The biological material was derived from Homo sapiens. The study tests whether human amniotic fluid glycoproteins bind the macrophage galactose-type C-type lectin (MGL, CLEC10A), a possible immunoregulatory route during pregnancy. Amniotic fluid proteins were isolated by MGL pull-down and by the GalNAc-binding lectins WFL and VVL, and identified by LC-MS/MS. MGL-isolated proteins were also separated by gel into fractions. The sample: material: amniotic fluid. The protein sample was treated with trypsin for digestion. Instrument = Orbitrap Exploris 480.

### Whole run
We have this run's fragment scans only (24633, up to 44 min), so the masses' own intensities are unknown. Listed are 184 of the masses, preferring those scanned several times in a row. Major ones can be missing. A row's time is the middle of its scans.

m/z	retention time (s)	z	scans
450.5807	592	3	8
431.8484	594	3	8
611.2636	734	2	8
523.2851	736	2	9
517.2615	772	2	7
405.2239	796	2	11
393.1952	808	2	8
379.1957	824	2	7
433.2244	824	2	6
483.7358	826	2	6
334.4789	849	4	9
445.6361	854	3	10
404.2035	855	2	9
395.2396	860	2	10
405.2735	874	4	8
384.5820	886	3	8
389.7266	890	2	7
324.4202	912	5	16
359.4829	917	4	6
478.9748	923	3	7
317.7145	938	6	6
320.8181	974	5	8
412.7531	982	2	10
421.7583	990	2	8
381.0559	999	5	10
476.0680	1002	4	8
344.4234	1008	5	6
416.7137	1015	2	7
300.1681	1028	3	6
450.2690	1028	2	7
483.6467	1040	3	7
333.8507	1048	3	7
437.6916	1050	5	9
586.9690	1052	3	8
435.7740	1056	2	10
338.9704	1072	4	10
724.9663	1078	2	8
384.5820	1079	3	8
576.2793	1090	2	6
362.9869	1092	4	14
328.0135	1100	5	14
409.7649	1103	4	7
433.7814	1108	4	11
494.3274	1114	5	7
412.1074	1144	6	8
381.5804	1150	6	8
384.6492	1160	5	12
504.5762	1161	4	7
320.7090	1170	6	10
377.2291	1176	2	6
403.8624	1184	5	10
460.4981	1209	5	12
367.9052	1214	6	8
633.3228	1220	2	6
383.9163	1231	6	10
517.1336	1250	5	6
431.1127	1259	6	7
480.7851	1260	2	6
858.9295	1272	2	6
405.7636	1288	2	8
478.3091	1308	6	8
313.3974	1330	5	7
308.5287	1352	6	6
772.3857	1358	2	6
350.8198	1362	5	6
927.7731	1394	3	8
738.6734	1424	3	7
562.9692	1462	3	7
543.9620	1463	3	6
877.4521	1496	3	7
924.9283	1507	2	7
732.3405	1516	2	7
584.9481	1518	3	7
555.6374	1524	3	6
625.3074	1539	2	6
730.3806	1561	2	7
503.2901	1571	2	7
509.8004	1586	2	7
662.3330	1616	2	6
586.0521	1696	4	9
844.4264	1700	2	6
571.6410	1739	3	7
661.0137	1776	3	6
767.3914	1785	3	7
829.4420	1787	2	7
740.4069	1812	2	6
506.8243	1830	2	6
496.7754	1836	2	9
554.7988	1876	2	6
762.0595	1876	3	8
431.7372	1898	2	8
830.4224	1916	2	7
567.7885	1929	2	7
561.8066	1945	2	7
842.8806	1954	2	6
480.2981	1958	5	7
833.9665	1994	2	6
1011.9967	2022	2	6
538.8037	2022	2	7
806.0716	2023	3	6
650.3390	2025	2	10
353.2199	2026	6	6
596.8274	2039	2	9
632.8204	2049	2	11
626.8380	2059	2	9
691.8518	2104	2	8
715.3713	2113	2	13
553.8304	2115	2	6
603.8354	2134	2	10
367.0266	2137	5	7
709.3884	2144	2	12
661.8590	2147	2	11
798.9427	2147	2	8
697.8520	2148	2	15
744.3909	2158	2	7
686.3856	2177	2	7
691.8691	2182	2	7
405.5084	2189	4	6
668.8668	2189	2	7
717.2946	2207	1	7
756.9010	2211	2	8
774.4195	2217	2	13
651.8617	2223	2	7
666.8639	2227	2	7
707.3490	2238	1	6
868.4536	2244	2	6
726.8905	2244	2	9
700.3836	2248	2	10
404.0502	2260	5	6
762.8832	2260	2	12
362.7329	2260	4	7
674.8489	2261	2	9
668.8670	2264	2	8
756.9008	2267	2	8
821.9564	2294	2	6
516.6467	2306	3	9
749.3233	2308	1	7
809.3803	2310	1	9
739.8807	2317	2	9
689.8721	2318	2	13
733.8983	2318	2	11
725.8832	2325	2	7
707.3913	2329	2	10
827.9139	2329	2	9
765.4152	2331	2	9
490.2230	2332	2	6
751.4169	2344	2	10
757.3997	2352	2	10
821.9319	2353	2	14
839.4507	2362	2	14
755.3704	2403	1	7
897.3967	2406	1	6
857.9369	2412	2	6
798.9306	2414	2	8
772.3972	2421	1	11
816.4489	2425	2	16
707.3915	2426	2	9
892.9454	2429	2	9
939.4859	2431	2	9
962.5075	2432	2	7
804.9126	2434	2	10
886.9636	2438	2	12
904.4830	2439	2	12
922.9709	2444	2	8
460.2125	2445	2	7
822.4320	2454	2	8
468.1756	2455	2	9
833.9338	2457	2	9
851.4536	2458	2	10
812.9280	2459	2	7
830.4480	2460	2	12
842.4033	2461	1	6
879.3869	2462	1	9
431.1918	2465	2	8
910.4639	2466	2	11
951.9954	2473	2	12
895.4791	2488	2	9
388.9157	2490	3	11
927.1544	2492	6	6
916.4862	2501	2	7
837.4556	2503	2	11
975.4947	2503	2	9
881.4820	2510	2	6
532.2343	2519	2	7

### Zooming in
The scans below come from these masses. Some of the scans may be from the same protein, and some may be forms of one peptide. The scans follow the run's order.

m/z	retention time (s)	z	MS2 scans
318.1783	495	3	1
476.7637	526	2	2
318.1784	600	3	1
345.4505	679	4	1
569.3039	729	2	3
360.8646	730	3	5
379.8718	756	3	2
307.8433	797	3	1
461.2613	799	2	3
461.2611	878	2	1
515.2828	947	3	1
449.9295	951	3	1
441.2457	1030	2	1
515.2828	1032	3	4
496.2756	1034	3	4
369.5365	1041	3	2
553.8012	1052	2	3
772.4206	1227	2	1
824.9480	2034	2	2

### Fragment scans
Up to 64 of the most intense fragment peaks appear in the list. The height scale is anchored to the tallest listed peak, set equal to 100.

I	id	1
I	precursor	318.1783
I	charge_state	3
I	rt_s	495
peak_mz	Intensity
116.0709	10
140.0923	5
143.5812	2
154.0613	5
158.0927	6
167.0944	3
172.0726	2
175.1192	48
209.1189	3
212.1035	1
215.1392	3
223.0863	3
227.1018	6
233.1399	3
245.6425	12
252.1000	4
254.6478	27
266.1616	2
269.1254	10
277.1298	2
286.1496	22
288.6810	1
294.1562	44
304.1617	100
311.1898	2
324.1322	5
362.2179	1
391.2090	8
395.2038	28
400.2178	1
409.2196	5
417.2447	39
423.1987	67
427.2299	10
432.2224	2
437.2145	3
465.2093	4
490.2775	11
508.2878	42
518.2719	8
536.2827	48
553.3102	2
Interpreted peaks:
175.1192 y(1) +R
304.1617 y(2) +E
417.2447 y(3) +I
427.2299 y(6)²⁺ +H[Carbamidomethyl]EL
294.1562 b(2) +VH[Carbamidomethyl]
423.1987 b(3) +E
212.1035 b(3)²⁺
536.2827 b(4) +L
158.0927 y(1)-NH3
286.1496 y(2)-H2O
143.5812 y(2)-H2O²⁺
400.2178 y(3)-NH3
518.2719 b(4)-H2O
266.1616 a(2)
395.2038 a(3)
508.2878 a(4)
324.1322 internal-H[Carbamidomethyl]E
437.2145 internal-H[Carbamidomethyl]EL
Match: VH[Carbamidomethyl]ELIER
Confidence: moderate, 70%
Could also be: nothing close
Source protein: Apolipoprotein B-100 (APOB, P04114), if the peptide is right

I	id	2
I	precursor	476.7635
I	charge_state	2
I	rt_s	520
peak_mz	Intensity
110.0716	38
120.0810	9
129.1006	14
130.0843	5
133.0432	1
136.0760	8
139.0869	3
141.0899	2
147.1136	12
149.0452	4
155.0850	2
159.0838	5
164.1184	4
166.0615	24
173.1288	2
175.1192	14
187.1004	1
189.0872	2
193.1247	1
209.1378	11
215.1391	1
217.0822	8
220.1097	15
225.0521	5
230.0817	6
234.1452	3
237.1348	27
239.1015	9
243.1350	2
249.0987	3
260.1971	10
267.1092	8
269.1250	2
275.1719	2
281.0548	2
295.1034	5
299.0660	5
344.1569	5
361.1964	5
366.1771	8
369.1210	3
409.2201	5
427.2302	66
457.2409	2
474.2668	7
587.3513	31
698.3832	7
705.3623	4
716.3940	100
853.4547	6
Interpreted peaks:
175.1192 y(1) +R
474.2668 y(3) +IE[Carbamidomethyl]
587.3513 y(4) +L
716.3940 y(5) +E
853.4547 y(6) +H
427.2302 y(6)²⁺
237.1348 b(2) +VH
366.1771 b(3) +E
344.1569 y(2)-NH3
457.2409 y(3)-NH3
698.3832 y(5)-H2O
209.1378 a(2)
215.1391 internal-EL-CO
243.1350 internal-EL
249.0987 internal-HE-H2O
267.1092 internal-HE
110.0716 imm. H
Match: VHELIE[Carbamidomethyl]R
Confidence: moderate, 75%
Could also be: nothing close
Source protein: Apolipoprotein B-100 (APOB, P04114), if the peptide is right

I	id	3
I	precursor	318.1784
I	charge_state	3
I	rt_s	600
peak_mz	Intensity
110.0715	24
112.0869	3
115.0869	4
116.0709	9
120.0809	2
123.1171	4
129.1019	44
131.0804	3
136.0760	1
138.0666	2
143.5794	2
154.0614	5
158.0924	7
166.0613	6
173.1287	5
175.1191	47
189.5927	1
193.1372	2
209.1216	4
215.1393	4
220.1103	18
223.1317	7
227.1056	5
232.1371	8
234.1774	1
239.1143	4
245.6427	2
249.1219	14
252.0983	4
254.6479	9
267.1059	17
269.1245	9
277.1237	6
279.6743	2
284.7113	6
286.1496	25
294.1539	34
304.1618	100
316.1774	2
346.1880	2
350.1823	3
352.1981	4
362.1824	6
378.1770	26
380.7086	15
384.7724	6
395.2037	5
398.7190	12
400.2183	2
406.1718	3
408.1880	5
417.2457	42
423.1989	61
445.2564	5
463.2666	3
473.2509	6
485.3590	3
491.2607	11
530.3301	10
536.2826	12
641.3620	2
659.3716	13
Interpreted peaks:
175.1191 y(1) +R
304.1618 y(2) +E
417.2457 y(3) +I
530.3301 y(4) +L
659.3716 y(5) +E
398.7190 y(6)²⁺ +H
294.1539 b(2) +[Carbamidomethyl]-VH
423.1989 b(3) +E
536.2826 b(4) +L
158.0924 y(1)-NH3
286.1496 y(2)-H2O
143.5794 y(2)-H2O²⁺
400.2183 y(3)-NH3
641.3620 y(5)-H2O
129.1019 a(1)
395.2037 a(3)
110.0715 imm. H
112.0869 imm. R-NH3
Match: [Carbamidomethyl]-VHELIER
Confidence: strong, 85%
Could also be: VH[Carbamidomethyl]ELIER [very weak, 5%]
Same sequence; the site is what is uncertain.
Source protein: Apolipoprotein B-100 (APOB, P04114)

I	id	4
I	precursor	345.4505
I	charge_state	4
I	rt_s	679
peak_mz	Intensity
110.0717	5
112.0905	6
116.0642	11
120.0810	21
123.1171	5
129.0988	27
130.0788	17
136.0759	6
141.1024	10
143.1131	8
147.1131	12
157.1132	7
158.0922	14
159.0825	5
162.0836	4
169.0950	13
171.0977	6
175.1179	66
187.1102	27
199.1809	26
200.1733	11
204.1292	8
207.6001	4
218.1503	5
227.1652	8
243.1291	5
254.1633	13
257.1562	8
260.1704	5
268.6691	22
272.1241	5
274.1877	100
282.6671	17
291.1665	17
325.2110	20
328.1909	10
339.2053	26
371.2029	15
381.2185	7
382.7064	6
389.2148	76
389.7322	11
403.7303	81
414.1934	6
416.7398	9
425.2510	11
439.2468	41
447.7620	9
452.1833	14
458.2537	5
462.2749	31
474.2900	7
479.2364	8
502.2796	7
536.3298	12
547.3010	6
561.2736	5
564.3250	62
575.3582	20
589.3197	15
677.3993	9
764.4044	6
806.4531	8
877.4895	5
Interpreted peaks:
175.1179 y(1) +R
274.1877 y(2) +V
389.2148 y(3) +D
564.3250 b(4)
282.6671 b(4)²⁺
339.2053 b(5)²⁺ +I
806.4531 b(6) +E
403.7303 b(6)²⁺
877.4895 b(7) +A
439.2468 b(7)²⁺
158.0922 y(1)-NH3
371.2029 y(3)-H2O
141.1024 b(2)-H2O²⁺
547.3010 b(4)-NH3
536.3298 a(4)
110.0717 imm. H
Match: [Carbamidomethyl]-LKQHIEAIDVR
Confidence: weak, 45%
Could also be: LKQH[Carbamidomethyl]IEAIDVR [very weak, 15%]; LK[Carbamidomethyl]QHIEAIDVR [very weak, 15%]
Same sequence; the site is what is uncertain.
Source protein: Apolipoprotein B-100 (APOB, P04114), if the peptide is right

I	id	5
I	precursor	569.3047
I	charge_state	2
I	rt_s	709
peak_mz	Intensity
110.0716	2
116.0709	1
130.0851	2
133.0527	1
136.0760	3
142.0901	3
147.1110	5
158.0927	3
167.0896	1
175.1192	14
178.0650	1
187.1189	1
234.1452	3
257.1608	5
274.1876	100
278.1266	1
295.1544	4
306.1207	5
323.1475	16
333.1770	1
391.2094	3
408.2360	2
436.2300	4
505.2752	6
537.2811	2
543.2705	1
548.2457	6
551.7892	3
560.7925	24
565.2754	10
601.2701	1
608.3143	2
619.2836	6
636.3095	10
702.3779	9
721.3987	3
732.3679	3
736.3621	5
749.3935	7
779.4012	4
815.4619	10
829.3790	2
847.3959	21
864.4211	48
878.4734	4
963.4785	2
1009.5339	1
Interpreted peaks:
175.1192 y(1) +R
274.1876 y(2) +V
702.3779 y(6)
815.4619 y(7) +I
408.2360 y(7)²⁺
1009.5339 y(8) +H[Carbamidomethyl]
505.2752 y(8)²⁺
323.1475 b(2) +QH[Carbamidomethyl]
436.2300 b(3) +I
565.2754 b(4) +E
636.3095 b(5) +A
749.3935 b(6) +I
864.4211 b(7) +D
158.0927 y(1)-NH3
257.1608 y(2)-NH3
306.1207 b(2)-NH3
548.2457 b(4)-NH3
619.2836 b(5)-NH3
732.3679 b(6)-NH3
847.3959 b(7)-NH3
295.1544 a(2)
537.2811 a(4)
608.3143 a(5)
721.3987 a(6)
560.7925 precursor-NH3²⁺
110.0716 imm. H
Match: QH[Carbamidomethyl]IEAIDVR
Confidence: strong, 90%
Could also be: nothing close
Source protein: Apolipoprotein B-100 (APOB, P04114)

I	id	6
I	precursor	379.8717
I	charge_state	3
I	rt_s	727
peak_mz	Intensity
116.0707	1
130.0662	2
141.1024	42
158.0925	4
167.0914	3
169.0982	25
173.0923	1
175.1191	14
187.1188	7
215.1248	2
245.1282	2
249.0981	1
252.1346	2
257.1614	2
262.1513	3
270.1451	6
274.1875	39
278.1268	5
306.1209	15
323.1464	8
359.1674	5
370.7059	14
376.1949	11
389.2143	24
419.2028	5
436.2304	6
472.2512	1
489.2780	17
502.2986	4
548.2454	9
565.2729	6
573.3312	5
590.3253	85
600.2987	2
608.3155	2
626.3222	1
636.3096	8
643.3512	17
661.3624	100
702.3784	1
The same neutral mass as scan 5, in a different charge state and at about the same time. The peaks in common include scan 5's b(2), b(3), b(4), b(5), y(1), y(2) and y(6).
Interpreted peaks:
175.1191 y(1) +R
274.1875 y(2) +V
389.2143 y(3) +D
502.2986 y(4) +I
573.3312 y(5) +A
702.3784 y(6) +E
323.1464 b(2) +QH[Carbamidomethyl]
436.2304 b(3) +I
565.2729 b(4) +E
636.3096 b(5) +A
158.0925 y(1)-NH3
257.1614 y(2)-NH3
306.1209 b(2)-NH3
419.2028 b(3)-NH3
548.2454 b(4)-NH3
608.3155 a(5)
Match: QH[Carbamidomethyl]IEAIDVR
Confidence: weak, 60%
Could also be: [Carbamidomethyl]-QHIEAIDVR [very weak, 15%]
Same sequence; the site is what is uncertain.
Source protein: Apolipoprotein B-100 (APOB, P04114), if the peptide is right

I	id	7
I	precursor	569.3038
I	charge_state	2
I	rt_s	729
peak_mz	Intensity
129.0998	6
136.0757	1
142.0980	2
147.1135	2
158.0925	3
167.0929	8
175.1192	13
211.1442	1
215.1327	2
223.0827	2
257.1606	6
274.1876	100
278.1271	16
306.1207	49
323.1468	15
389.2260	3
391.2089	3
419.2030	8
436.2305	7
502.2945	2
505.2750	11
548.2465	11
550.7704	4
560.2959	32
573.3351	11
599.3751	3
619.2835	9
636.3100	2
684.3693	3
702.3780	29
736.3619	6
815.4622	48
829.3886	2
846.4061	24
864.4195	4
Same precursor as scan 5 and at about the same time. Shared peaks include scan 5's b(3), b(5), b(7), y(1), y(2), y(6), y(7) and y(8)²⁺.
Interpreted peaks:
175.1192 y(1) +R
274.1876 y(2) +V
502.2945 y(4) +ID
573.3351 y(5) +A
702.3780 y(6) +E
815.4622 y(7) +I
505.2750 y(8)²⁺ +H[Carbamidomethyl]
323.1468 b(2) +QH[Carbamidomethyl]
436.2305 b(3) +I
636.3100 b(5) +EA
864.4195 b(7) +ID
158.0925 y(1)-NH3
257.1606 y(2)-NH3
684.3693 y(6)-H2O
306.1207 b(2)-NH3
419.2030 b(3)-NH3
548.2465 b(4)-NH3
619.2835 b(5)-NH3
846.4061 b(7)-H2O
560.2959 precursor-H2O²⁺
Match: QH[Carbamidomethyl]IEAIDVR
Confidence: moderate, 75%
Could also be: nothing close
Source protein: Apolipoprotein B-100 (APOB, P04114), if the peptide is right

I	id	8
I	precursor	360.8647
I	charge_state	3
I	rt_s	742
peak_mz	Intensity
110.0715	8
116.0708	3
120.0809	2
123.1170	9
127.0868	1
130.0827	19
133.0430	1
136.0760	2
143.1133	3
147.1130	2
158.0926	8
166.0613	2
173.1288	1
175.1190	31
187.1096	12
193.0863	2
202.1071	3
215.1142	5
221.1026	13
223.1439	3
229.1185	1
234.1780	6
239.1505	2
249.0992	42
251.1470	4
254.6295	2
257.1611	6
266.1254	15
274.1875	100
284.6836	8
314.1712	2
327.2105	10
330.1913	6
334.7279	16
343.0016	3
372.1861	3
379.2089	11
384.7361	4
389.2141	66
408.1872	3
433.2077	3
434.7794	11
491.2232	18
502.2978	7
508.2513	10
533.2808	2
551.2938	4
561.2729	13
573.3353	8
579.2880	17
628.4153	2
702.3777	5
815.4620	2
Against scan 5, this peptide measures about 57.02 Da lighter. The peaks in common include scan 5's y(1), y(2), y(6) and y(7). Moved by the same mass: that scan's b(2) to 266.1254, b(3) to 379.2089, b(4) to 508.2513, b(5) to 579.2880.
Interpreted peaks:
175.1190 y(1) +R
274.1875 y(2) +V
389.2141 y(3) +D
502.2978 y(4) +I
573.3353 y(5) +A
702.3777 y(6) +E
815.4620 y(7) +I
266.1254 b(2) +QH
379.2089 b(3) +I
508.2513 b(4) +E
254.6295 b(4)²⁺
579.2880 b(5) +A
158.0926 y(1)-NH3
257.1611 y(2)-NH3
372.1861 y(3)-NH3
249.0992 b(2)-NH3
491.2232 b(4)-NH3
561.2729 b(5)-H2O
551.2938 a(5)
229.1185 internal-ID
314.1712 internal-IEA
110.0715 imm. H
Match: QHIEAIDVR
Confidence: very strong, 99%
Could also be: nothing close
Source protein: Apolipoprotein B-100 (APOB, P04114)

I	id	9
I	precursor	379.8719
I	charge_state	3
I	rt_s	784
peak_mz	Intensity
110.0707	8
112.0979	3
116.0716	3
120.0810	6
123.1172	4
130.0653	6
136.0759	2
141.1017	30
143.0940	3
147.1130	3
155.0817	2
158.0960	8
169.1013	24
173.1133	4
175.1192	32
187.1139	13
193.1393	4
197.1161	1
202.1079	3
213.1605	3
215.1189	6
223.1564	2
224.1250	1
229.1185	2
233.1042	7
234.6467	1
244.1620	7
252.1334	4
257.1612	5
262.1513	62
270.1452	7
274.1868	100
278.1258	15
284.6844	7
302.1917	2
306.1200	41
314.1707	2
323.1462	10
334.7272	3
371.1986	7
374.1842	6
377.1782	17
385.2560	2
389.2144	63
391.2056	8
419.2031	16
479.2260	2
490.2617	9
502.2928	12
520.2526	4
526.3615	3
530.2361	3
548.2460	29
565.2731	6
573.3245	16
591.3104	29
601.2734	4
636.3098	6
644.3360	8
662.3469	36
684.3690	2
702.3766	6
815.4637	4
The same neutral mass as scan 5, in a different charge state. Recurring here: that scan's b(2), b(4), b(5), y(1), y(2), y(6) and y(7).
Interpreted peaks:
175.1192 y(1) +R
274.1868 y(2) +V
389.2144 y(3) +D
502.2928 y(4) +I
702.3766 y(6) +EA
815.4637 y(7) +I
323.1462 b(2) +QH[Carbamidomethyl]
565.2731 b(4) +IE
636.3098 b(5) +A
257.1612 y(2)-NH3
371.1986 y(3)-H2O
684.3690 y(6)-H2O
306.1200 b(2)-NH3
419.2031 b(3)-NH3
548.2460 b(4)-NH3
229.1185 internal-ID
314.1707 internal-IEA
110.0707 imm. H
Match: QH[Carbamidomethyl]IEAIDVR
Confidence: moderate, 70%
Could also be: nothing close
Source protein: Apolipoprotein B-100 (APOB, P04114), if the peptide is right

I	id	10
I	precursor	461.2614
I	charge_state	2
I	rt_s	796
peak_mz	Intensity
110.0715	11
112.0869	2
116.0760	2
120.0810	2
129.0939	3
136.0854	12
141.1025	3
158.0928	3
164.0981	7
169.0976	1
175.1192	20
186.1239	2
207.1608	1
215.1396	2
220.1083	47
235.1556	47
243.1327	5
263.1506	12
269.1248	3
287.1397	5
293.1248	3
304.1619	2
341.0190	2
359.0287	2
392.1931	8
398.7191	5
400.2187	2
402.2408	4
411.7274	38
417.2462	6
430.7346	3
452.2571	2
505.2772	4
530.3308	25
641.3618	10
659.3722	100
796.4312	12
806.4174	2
Against scan 3, this peptide measures about 31.01 Da lighter. The peaks in common include scan 3's y(1), y(2), y(3), y(4), y(5) and y(6)²⁺. Shifted by that mass: that scan's b(2) to 263.1506, b(3) to 392.1931, b(4) to 505.2772.
Interpreted peaks:
175.1192 y(1) +R
304.1619 y(2) +E
417.2462 y(3) +I
530.3308 y(4) +L
659.3722 y(5) +E
796.4312 y(6) +H
398.7191 y(6)²⁺
263.1506 b(2) +[Delta:H(2)C(2)]-VH
392.1931 b(3) +E
505.2772 b(4) +L
158.0928 y(1)-NH3
400.2187 y(3)-NH3
641.3618 y(5)-H2O
235.1556 a(2)
452.2571 precursor-H2O²⁺
215.1396 internal-EL-CO
243.1327 internal-EL
110.0715 imm. H
112.0869 imm. R-NH3
Match: [Delta:H(2)C(2)]-VHELIER
Confidence: strong, 90%
Could also be: nothing close
Source protein: Apolipoprotein B-100 (APOB, P04114)

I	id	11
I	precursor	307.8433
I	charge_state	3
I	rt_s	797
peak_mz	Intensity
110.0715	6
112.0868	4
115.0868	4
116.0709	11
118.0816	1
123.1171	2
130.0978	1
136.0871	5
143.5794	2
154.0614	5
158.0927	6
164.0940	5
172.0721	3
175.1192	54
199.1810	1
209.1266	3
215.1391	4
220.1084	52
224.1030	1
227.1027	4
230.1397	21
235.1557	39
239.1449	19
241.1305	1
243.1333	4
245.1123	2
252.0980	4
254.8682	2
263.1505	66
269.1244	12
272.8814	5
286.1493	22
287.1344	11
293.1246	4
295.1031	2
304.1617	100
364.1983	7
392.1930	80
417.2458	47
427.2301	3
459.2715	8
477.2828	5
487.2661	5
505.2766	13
The same neutral mass as scan 10, at another charge and at about the same time. The peaks in common include scan 10's b(2), b(3), b(4), y(1), y(2) and y(3).
Interpreted peaks:
175.1192 y(1) +R
304.1617 y(2) +E
417.2458 y(3) +I
209.1266 y(3)²⁺
263.1505 b(2) +[Delta:H(2)C(2)]-VH
392.1930 b(3) +E
505.2766 b(4) +L
158.0927 y(1)-NH3
286.1493 y(2)-H2O
287.1344 y(2)-NH3
143.5794 y(2)-H2O²⁺
487.2661 b(4)-H2O
235.1557 a(2)
364.1983 a(3)
477.2828 a(4)
215.1391 internal-EL-CO
243.1333 internal-EL
110.0715 imm. H
112.0868 imm. R-NH3
Match: [Delta:H(2)C(2)]-VHELIER
Confidence: strong, 85%
Could also be: nothing close
Source protein: Apolipoprotein B-100 (APOB, P04114)

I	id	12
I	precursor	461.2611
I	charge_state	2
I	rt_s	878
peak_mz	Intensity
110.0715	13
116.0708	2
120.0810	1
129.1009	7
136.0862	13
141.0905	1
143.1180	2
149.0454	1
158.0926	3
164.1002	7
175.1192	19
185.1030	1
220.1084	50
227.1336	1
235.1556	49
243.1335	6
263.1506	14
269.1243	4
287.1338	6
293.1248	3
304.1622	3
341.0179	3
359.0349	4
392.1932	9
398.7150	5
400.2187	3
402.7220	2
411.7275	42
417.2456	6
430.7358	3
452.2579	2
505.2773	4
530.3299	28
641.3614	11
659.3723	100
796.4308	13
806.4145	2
Same neutral mass as scan 11, at another charge. Recurring here: that scan's b(2), b(3), b(4), y(1), y(2) and y(3).
Interpreted peaks:
175.1192 y(1) +R
304.1622 y(2) +E
417.2456 y(3) +I
530.3299 y(4) +L
659.3723 y(5) +E
796.4308 y(6) +H
398.7150 y(6)²⁺
263.1506 b(2) +[Delta:H(2)C(2)]-VH
392.1932 b(3) +E
505.2773 b(4) +L
158.0926 y(1)-NH3
287.1338 y(2)-NH3
400.2187 y(3)-NH3
641.3614 y(5)-H2O
235.1556 a(2)
452.2579 precursor-H2O²⁺
243.1335 internal-EL
110.0715 imm. H
Match: [Delta:H(2)C(2)]-VHELIER
Confidence: strong, 90%
Could also be: nothing close
Source protein: Apolipoprotein B-100 (APOB, P04114)

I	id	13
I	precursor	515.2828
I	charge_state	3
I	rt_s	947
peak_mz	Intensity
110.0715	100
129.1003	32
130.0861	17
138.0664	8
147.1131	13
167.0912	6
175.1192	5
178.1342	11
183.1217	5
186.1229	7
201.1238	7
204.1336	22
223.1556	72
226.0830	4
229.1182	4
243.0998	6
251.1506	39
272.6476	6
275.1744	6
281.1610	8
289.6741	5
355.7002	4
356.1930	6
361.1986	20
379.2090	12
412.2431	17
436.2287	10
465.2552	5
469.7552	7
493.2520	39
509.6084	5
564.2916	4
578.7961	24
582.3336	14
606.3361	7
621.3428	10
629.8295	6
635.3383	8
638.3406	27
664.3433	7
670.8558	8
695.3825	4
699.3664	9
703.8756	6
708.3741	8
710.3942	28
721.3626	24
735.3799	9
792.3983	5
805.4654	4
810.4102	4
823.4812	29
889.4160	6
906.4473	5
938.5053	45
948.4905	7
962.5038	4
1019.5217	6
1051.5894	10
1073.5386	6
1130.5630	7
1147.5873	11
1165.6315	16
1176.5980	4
Interpreted peaks:
147.1131 y(1) +K
204.1336 y(2) +G
275.1744 y(3) +A
582.3336 y(5) +H[Carbamidomethyl]L
710.3942 y(6) +Q
355.7002 y(6)²⁺
823.4812 y(7) +I
412.2431 y(7)²⁺
938.5053 y(8) +D
469.7552 y(8)²⁺
1051.5894 y(9) +I
1165.6315 y(10) +N
251.1506 b(2) +HI
379.2090 b(3) +Q
493.2520 b(4) +N
606.3361 b(5) +I
721.3626 b(6) +D
962.5038 b(8) +IQ
578.7961 b(9)²⁺ +H[Carbamidomethyl]
635.3383 b(10)²⁺ +L
670.8558 b(11)²⁺ +A
699.3664 b(12)²⁺ +G
130.0861 y(1)-NH3
186.1229 y(2)-H2O
638.3406 y(11)-H2O²⁺
695.3825 y(12)-NH3²⁺
361.1986 b(3)-H2O
223.1556 a(2)
465.2552 a(4)
509.6084 precursor-NH3³⁺
201.1238 internal-ID-CO
229.1182 internal-ID
356.1930 internal-IQN
436.2287 internal-IQH[Carbamidomethyl]
110.0715 imm. H
Match: HIQNIDIQH[Carbamidomethyl]LAGK
Confidence: strong, 90%
Could also be: nothing close
Source protein: Apolipoprotein B-100 (APOB, P04114)

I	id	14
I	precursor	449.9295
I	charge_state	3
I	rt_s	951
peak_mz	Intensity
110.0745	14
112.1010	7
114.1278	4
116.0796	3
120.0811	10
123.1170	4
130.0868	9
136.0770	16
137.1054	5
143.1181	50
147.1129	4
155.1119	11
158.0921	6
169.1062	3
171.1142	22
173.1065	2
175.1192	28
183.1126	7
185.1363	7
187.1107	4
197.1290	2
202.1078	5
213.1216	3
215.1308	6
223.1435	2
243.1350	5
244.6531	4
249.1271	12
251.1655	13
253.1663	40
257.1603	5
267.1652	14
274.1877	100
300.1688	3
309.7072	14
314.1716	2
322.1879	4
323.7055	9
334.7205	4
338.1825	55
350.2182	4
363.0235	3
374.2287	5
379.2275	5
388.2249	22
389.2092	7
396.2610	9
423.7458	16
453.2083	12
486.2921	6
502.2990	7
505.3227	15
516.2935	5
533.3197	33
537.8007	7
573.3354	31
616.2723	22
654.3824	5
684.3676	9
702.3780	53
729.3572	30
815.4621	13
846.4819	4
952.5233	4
Relative to scan 5, this peptide measures about 210.17 Da heavier. Shared peaks include that scan's y(1), y(2), y(6) and y(7). Shifted by that mass: scan 5's b(2) to 533.3197 (b(4) here), b(5) to 846.4819 (b(7) here).
Interpreted peaks:
175.1192 y(1) +R
274.1877 y(2) +V
502.2990 y(4) +ID
573.3354 y(5) +A
702.3780 y(6) +E
815.4621 y(7) +I
952.5233 y(8) +H
396.2610 b(3) +[Delta:H(2)C(2)]-LKQ
533.3197 b(4) +H
267.1652 b(4)²⁺
323.7055 b(5)²⁺ +I
388.2249 b(6)²⁺ +E
846.4819 b(7) +A
423.7458 b(7)²⁺
537.8007 b(9)²⁺ +ID
158.0921 y(1)-NH3
257.1603 y(2)-NH3
684.3676 y(6)-H2O
516.2935 b(4)-NH3
505.3227 a(4)
243.1350 internal-IE
314.1716 internal-IEA
Match: [Delta:H(2)C(2)]-LKQHIEAIDVR
Confidence: strong, 85%
Could also be: nothing close
Source protein: Apolipoprotein B-100 (APOB, P04114)

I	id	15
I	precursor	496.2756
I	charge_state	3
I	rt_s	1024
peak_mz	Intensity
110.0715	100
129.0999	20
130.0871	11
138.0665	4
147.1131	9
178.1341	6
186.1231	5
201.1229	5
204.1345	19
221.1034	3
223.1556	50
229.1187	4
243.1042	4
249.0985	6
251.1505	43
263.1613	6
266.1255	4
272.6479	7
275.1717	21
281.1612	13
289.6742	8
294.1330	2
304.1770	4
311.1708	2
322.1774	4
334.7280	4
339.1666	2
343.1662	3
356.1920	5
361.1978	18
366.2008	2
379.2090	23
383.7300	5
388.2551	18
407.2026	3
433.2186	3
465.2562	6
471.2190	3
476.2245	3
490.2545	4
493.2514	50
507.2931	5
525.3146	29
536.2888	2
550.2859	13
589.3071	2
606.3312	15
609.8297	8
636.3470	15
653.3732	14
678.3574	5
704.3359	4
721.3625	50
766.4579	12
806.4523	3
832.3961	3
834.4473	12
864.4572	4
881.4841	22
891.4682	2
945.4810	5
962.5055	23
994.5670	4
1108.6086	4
Compared with scan 13, this peptide measures about 57.02 Da lighter. Recurring here: scan 13's b(3), b(4), b(5), b(6), b(8), y(1), y(2) and y(3). Shifted by that mass, divided by the ion's charge: scan 13's b(9)²⁺ to 550.2859, y(5) to 525.3146, y(6) to 653.3732, y(7) to 766.4579, y(7)²⁺ to 383.7300.
Interpreted peaks:
147.1131 y(1) +K
204.1345 y(2) +G
275.1717 y(3) +A
388.2551 y(4) +L
525.3146 y(5) +H
263.1613 y(5)²⁺
653.3732 y(6) +Q
766.4579 y(7) +I
383.7300 y(7)²⁺
881.4841 y(8) +D
994.5670 y(9) +I
1108.6086 y(10) +N
251.1505 b(2) +HI
379.2090 b(3) +Q
493.2514 b(4) +N
606.3312 b(5) +I
721.3625 b(6) +D
834.4473 b(7) +I
962.5055 b(8) +Q
550.2859 b(9)²⁺ +H
130.0871 y(1)-NH3
186.1231 y(2)-H2O
636.3470 y(6)-NH3
864.4572 y(8)-NH3
609.8297 y(11)-H2O²⁺
361.1978 b(3)-H2O
476.2245 b(4)-NH3
589.3071 b(5)-NH3
704.3359 b(6)-NH3
945.4810 b(8)-NH3
223.1556 a(2)
465.2562 a(4)
806.4523 a(7)
201.1229 internal-ID-CO
229.1187 internal-ID
266.1255 internal-QH
356.1920 internal-IQN
471.2190 internal-QNID
110.0715 imm. H
Match: HIQNIDIQHLAGK
Confidence: very strong, 99%
Could also be: nothing close
Source protein: Apolipoprotein B-100 (APOB, P04114)

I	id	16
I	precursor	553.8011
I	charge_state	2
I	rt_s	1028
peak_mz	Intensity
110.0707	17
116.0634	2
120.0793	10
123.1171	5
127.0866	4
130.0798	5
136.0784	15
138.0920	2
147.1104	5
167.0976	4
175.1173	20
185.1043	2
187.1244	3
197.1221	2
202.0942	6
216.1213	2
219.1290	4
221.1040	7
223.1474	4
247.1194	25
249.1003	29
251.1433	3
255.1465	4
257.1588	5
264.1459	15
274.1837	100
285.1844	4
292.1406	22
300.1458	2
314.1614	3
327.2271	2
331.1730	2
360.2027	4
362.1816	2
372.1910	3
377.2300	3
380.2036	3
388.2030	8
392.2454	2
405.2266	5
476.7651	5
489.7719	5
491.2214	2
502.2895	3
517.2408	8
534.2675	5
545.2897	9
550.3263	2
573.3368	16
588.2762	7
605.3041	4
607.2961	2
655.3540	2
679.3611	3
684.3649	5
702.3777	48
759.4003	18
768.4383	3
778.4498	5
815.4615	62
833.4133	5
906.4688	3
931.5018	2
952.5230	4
Against scan 8, the neutral mass is about 26.02 Da heavier. Shared peaks include scan 8's y(1), y(2), y(5), y(6) and y(7). Moved by the same mass: scan 8's b(2) to 292.1406, b(3) to 405.2266, b(4) to 534.2675, b(5) to 605.3041.
Interpreted peaks:
175.1173 y(1) +R
274.1837 y(2) +V
573.3368 y(5) +AID
702.3777 y(6) +E
815.4615 y(7) +I
952.5230 y(8) +H
476.7651 y(8)²⁺
292.1406 b(2) +[Delta:H(2)C(2)]-QH
405.2266 b(3) +I
534.2675 b(4) +E
605.3041 b(5) +A
833.4133 b(7) +ID
257.1588 y(2)-NH3
372.1910 y(3)-NH3
684.3649 y(6)-H2O
388.2030 b(3)-NH3
517.2408 b(4)-NH3
588.2762 b(5)-NH3
127.0866 a(1)
264.1459 a(2)
377.2300 a(3)
545.2897 precursor-NH3²⁺
110.0707 imm. H
Match: [Delta:H(2)C(2)]-QHIEAIDVR
Confidence: strong, 90%
Could also be: nothing close
Source protein: Apolipoprotein B-100 (APOB, P04114)

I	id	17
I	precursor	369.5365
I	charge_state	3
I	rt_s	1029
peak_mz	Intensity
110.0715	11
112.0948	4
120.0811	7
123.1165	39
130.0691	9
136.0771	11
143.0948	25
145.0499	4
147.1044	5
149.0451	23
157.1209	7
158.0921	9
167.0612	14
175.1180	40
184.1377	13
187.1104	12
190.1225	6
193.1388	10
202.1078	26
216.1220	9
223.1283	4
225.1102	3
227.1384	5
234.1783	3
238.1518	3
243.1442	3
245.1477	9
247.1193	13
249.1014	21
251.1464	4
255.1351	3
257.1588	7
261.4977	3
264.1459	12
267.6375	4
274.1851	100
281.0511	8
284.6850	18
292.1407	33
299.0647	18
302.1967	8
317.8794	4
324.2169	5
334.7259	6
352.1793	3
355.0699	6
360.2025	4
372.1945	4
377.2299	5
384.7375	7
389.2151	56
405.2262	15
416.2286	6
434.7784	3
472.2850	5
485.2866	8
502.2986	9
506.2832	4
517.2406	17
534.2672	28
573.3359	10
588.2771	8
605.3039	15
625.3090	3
Same neutral mass as scan 16, at another charge and at about the same time. Shared peaks include scan 16's b(2), b(3), b(4), b(5), y(1), y(2) and y(5).
Interpreted peaks:
175.1180 y(1) +R
274.1851 y(2) +V
389.2151 y(3) +D
502.2986 y(4) +I
573.3359 y(5) +A
292.1407 b(2) +[Delta:H(2)C(2)]-QH
405.2262 b(3) +I
534.2672 b(4) +E
267.6375 b(4)²⁺
605.3039 b(5) +A
158.0921 y(1)-NH3
257.1588 y(2)-NH3
517.2406 b(4)-NH3
588.2771 b(5)-NH3
264.1459 a(2)
377.2299 a(3)
110.0715 imm. H
Match: [Delta:H(2)C(2)]-QHIEAIDVR
Confidence: strong, 85%
Could also be: nothing close
Source protein: Apolipoprotein B-100 (APOB, P04114)

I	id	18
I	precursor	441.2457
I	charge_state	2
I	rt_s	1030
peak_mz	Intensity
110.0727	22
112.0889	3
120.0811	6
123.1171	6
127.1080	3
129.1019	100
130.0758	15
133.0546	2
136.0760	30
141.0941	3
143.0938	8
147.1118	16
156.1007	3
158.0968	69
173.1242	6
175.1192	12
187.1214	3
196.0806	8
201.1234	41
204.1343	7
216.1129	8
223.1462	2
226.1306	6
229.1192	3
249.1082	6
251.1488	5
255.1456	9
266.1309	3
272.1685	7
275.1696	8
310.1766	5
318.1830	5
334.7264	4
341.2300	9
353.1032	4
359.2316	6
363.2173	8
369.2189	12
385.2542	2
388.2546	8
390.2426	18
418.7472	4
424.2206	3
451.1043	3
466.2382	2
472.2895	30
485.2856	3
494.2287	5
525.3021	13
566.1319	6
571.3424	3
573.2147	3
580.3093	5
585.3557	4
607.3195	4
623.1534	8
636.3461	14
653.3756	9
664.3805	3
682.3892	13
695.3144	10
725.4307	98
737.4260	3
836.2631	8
Compared with scan 15, this peptide measures about 605.33 Da lighter. Shared peaks include scan 15's y(1), y(2), y(3), y(4) and y(6). Moved by the same mass: that scan's b(7) to 229.1192 (b(2) here).
Interpreted peaks:
147.1118 y(1) +K
204.1343 y(2) +G
275.1696 y(3) +A
388.2546 y(4) +L
653.3756 y(6) +QH
229.1192 b(2) +DI
494.2287 b(4) +QH
607.3195 b(5) +L
129.1019 y(1)-H2O
636.3461 y(6)-NH3
201.1234 a(2)
466.2382 a(4)
110.0727 imm. H
Match: DIQHLAGK
Confidence: moderate, 65%
Could also be: nothing close
Source protein: Apolipoprotein B-100 (APOB, P04114), if the peptide is right

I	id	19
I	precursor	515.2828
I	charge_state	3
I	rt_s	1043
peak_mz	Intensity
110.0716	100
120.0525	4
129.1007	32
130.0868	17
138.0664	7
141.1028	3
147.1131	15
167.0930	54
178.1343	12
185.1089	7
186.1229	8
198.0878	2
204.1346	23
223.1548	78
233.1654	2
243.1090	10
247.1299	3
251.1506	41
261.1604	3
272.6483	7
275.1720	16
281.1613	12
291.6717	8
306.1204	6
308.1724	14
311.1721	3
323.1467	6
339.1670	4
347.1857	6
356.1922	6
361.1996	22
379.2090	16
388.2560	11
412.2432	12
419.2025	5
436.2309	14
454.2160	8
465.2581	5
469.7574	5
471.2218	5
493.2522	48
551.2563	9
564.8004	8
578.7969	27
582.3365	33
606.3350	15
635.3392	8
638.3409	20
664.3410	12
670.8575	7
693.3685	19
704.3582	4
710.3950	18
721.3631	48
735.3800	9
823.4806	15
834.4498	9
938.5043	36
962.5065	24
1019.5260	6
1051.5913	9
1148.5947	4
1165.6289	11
The same precursor as scan 13, but 2 min later. Recurring here: that scan's y(5), y(6), y(7), y(7)²⁺, y(8), y(8)²⁺, y(9) and y(10).
Interpreted peaks:
147.1131 y(1) +K
204.1346 y(2) +G
275.1720 y(3) +A
388.2560 y(4) +L
582.3365 y(5) +H[Carbamidomethyl]
291.6717 y(5)²⁺
710.3950 y(6) +Q
823.4806 y(7) +I
412.2432 y(7)²⁺
938.5043 y(8) +D
469.7574 y(8)²⁺
1051.5913 y(9) +I
1165.6289 y(10) +N
251.1506 b(2) +HI
379.2090 b(3) +Q
493.2522 b(4) +N
247.1299 b(4)²⁺
606.3350 b(5) +I
721.3631 b(6) +D
834.4498 b(7) +I
962.5065 b(8) +Q
578.7969 b(9)²⁺ +H[Carbamidomethyl]
635.3392 b(10)²⁺ +L
670.8575 b(11)²⁺ +A
129.1007 y(1)-H2O
130.0868 y(1)-NH3
186.1229 y(2)-H2O
693.3685 y(6)-NH3
347.1857 y(6)-NH3²⁺
638.3409 y(11)-H2O²⁺
361.1996 b(3)-H2O
223.1548 a(2)
465.2581 a(4)
243.1090 internal-QN
308.1724 internal-H[Carbamidomethyl]L
323.1467 internal-QH[Carbamidomethyl]
356.1922 internal-IQN
436.2309 internal-IQH[Carbamidomethyl]
471.2218 internal-QNID
551.2563 internal-DIQH[Carbamidomethyl]
110.0716 imm. H
Match: HIQNIDIQH[Carbamidomethyl]LAGK
Confidence: strong, 90%
Could also be: nothing close
Source protein: Apolipoprotein B-100 (APOB, P04114)

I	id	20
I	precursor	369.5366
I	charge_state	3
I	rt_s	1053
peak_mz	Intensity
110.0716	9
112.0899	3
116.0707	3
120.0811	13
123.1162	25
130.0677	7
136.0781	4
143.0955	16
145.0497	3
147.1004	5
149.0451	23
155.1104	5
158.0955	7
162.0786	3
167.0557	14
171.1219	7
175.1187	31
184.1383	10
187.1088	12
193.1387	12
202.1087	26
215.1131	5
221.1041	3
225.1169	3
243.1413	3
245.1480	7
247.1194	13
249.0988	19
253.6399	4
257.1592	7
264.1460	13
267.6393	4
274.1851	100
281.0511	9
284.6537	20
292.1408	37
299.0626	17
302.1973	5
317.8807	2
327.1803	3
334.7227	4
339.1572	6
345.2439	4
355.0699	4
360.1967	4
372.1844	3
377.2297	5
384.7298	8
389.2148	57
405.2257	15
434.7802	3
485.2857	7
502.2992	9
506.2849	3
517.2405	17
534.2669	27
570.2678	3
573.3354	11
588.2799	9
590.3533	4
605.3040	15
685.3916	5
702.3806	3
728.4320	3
Same precursor as scan 17 and at about the same time. Shared peaks include that scan's b(4), b(4)²⁺, b(5), y(1), y(2), y(3), y(4) and y(5).
Interpreted peaks:
175.1187 y(1) +R
274.1851 y(2) +V
389.2148 y(3) +D
502.2992 y(4) +I
573.3354 y(5) +A
702.3806 y(6) +E
292.1408 b(2) +[Delta:H(2)C(2)]-QH
405.2257 b(3) +I
534.2669 b(4) +E
267.6393 b(4)²⁺
605.3040 b(5) +A
158.0955 y(1)-NH3
257.1592 y(2)-NH3
372.1844 y(3)-NH3
243.1413 y(4)-NH3²⁺
517.2405 b(4)-NH3
588.2799 b(5)-NH3
264.1460 a(2)
377.2297 a(3)
110.0716 imm. H
Match: [Delta:H(2)C(2)]-QHIEAIDVR
Confidence: strong, 90%
Could also be: nothing close
Source protein: Apolipoprotein B-100 (APOB, P04114)

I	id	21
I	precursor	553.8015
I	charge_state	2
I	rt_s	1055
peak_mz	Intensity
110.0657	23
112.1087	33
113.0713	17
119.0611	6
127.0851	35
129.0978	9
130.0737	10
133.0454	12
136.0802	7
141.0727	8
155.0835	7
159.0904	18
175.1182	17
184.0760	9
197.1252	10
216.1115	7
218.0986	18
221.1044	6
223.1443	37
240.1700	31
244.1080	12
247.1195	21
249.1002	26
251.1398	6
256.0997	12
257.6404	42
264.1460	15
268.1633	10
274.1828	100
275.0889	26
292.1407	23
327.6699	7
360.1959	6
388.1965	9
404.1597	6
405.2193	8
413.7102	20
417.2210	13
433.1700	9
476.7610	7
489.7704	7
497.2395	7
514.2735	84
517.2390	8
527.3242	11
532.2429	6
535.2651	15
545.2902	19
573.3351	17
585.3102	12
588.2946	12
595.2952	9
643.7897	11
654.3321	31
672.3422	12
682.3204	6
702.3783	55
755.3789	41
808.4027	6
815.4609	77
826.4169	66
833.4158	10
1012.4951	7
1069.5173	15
The same neutral mass as scan 20, in a different charge state and at about the same time. The peaks in common include scan 20's b(2), b(3), y(1), y(2), y(5) and y(6).
Interpreted peaks:
175.1182 y(1) +R
274.1828 y(2) +V
573.3351 y(5) +AID
702.3783 y(6) +E
815.4609 y(7) +I
476.7610 y(8)²⁺ +H
155.0835 b(1) +[Delta:H(2)C(2)]-Q
292.1407 b(2) +H
405.2193 b(3) +I
833.4158 b(7)
388.1965 b(3)-NH3
517.2390 b(4)-NH3
127.0851 a(1)
264.1460 a(2)
545.2902 precursor-NH3²⁺
Match: [Delta:H(2)C(2)]-QHIEAIDVR
Confidence: moderate, 80%
Could also be: nothing close
Source protein: Apolipoprotein B-100 (APOB, P04114), if the peptide is right

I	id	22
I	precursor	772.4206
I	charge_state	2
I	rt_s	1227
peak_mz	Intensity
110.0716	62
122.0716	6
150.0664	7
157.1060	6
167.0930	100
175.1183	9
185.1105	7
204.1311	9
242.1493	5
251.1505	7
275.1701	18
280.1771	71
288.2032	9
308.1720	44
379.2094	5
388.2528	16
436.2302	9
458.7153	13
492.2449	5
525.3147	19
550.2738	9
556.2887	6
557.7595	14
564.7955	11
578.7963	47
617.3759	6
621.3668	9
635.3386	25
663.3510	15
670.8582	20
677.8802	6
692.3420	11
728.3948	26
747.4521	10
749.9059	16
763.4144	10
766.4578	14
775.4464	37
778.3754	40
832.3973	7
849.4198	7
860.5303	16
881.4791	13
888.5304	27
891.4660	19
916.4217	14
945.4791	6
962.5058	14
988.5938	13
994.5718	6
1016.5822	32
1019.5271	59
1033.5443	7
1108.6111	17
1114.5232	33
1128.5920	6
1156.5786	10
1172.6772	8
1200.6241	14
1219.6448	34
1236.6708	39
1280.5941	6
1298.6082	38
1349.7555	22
The same neutral mass as scan 13, in a different charge state, but 5 min later. A modification may sit on another residue here, which would move the fragments between the two sites. Shared peaks include scan 13's b(9)²⁺, b(10)²⁺, b(11)²⁺ and y(3).
Interpreted peaks:
275.1701 y(3) +AGK
388.2528 y(4) +L
525.3147 y(5) +H
766.4578 y(7) +IQ
881.4791 y(8) +D
994.5718 y(9) +I
1108.6111 y(10) +N
1236.6708 y(11) +Q
1349.7555 y(12) +I
308.1720 b(2) +H[Carbamidomethyl]I
436.2302 b(3) +Q
550.2738 b(4) +N
663.3510 b(5) +I
891.4660 b(7) +DI
1019.5271 b(8) +Q
1156.5786 b(9) +H
578.7963 b(9)²⁺
635.3386 b(10)²⁺ +L
670.8582 b(11)²⁺ +A
1219.6448 y(11)-NH3
167.0930 a(1)
280.1771 a(2)
1128.5920 a(9)
763.4144 precursor-H2O²⁺
242.1493 internal-IQ
251.1505 internal-HL
379.2094 internal-IQH
110.0716 imm. H
Match: H[Carbamidomethyl]IQNIDIQHLAGK
Confidence: moderate, 80%
Could also be: [Carbamidomethyl]-HIQNIDIQHLAGK [very weak, 10%]
Same sequence; the site is what is uncertain.
Source protein: Apolipoprotein B-100 (APOB, P04114)

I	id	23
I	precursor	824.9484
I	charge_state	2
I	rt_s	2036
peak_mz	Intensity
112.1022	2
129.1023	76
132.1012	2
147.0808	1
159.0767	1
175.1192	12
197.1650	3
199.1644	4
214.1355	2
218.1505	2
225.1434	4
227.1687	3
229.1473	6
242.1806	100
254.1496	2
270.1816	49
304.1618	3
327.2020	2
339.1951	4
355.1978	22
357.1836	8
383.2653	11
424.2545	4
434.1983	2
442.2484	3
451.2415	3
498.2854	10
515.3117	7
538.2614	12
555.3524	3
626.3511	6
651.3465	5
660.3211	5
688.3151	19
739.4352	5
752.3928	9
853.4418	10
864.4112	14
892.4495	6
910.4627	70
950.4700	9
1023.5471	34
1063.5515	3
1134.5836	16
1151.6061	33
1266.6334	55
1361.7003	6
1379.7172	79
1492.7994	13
Interpreted peaks:
175.1192 y(1) +R
304.1618 y(2) +E
538.2614 y(4) +SF
651.3465 y(5) +I
752.3928 y(6) +T
853.4418 y(7) +T
910.4627 y(8) +G
1023.5471 y(9) +L
1151.6061 y(10) +Q
1266.6334 y(11) +D
1379.7172 y(12) +L
1492.7994 y(13) +L
270.1816 b(2) +[Carbamidomethyl]-VL
383.2653 b(3) +L
626.3511 b(5) +DQ
739.4352 b(6) +L
892.4495 y(8)-H2O
1134.5836 y(10)-NH3
1361.7003 y(12)-H2O
129.1023 a(1)
159.0767 internal-GT
Match: [Carbamidomethyl]-VLLDQLGTTISFER
Confidence: moderate, 80%
Could also be: nothing close
Source protein: Apolipoprotein B-100 (APOB, P04114), if the peptide is right

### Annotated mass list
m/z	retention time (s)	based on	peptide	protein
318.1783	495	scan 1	VH[Carbamidomethyl]ELIER (uncertain)	APOB, if the peptide is right
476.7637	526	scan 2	VHELIE[Carbamidomethyl]R (uncertain)	APOB, if the peptide is right
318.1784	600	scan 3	[Carbamidomethyl]-VHELIER (site uncertain)	APOB
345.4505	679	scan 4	[Carbamidomethyl]-LKQHIEAIDVR (only a guess)	APOB, if the peptide is right
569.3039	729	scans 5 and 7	QH[Carbamidomethyl]IEAIDVR	APOB
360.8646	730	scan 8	QHIEAIDVR	APOB
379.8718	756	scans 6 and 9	QH[Carbamidomethyl]IEAIDVR (uncertain)	APOB, if the peptide is right
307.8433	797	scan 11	[Delta:H(2)C(2)]-VHELIER	APOB
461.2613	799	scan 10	[Delta:H(2)C(2)]-VHELIER	APOB
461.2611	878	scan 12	[Delta:H(2)C(2)]-VHELIER	APOB
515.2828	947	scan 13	HIQNIDIQH[Carbamidomethyl]LAGK	APOB
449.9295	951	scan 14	[Delta:H(2)C(2)]-LKQHIEAIDVR	APOB
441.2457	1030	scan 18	DIQHLAGK (uncertain)	APOB, if the peptide is right
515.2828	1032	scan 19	HIQNIDIQH[Carbamidomethyl]LAGK	APOB
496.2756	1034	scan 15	HIQNIDIQHLAGK	APOB
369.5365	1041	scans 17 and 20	[Delta:H(2)C(2)]-QHIEAIDVR	APOB
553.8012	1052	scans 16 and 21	[Delta:H(2)C(2)]-QHIEAIDVR	APOB
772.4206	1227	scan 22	H[Carbamidomethyl]IQNIDIQHLAGK (site uncertain)	APOB
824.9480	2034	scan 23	[Carbamidomethyl]-VLLDQLGTTISFER (uncertain)	APOB, if the peptide is right

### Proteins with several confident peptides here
- Scans 3, 5, 8, 10, 11, 12, 13, 14, 15, 16, 17, 19, 20 and 22: 4 peptides of Apolipoprotein B-100 (APOB, P04114). These scans cover residues 2272-2295 and 2341-2347 of its 4563 residues. Scans 1, 2, 4, 6, 7, 9, 18, 21 and 23 may belong here too.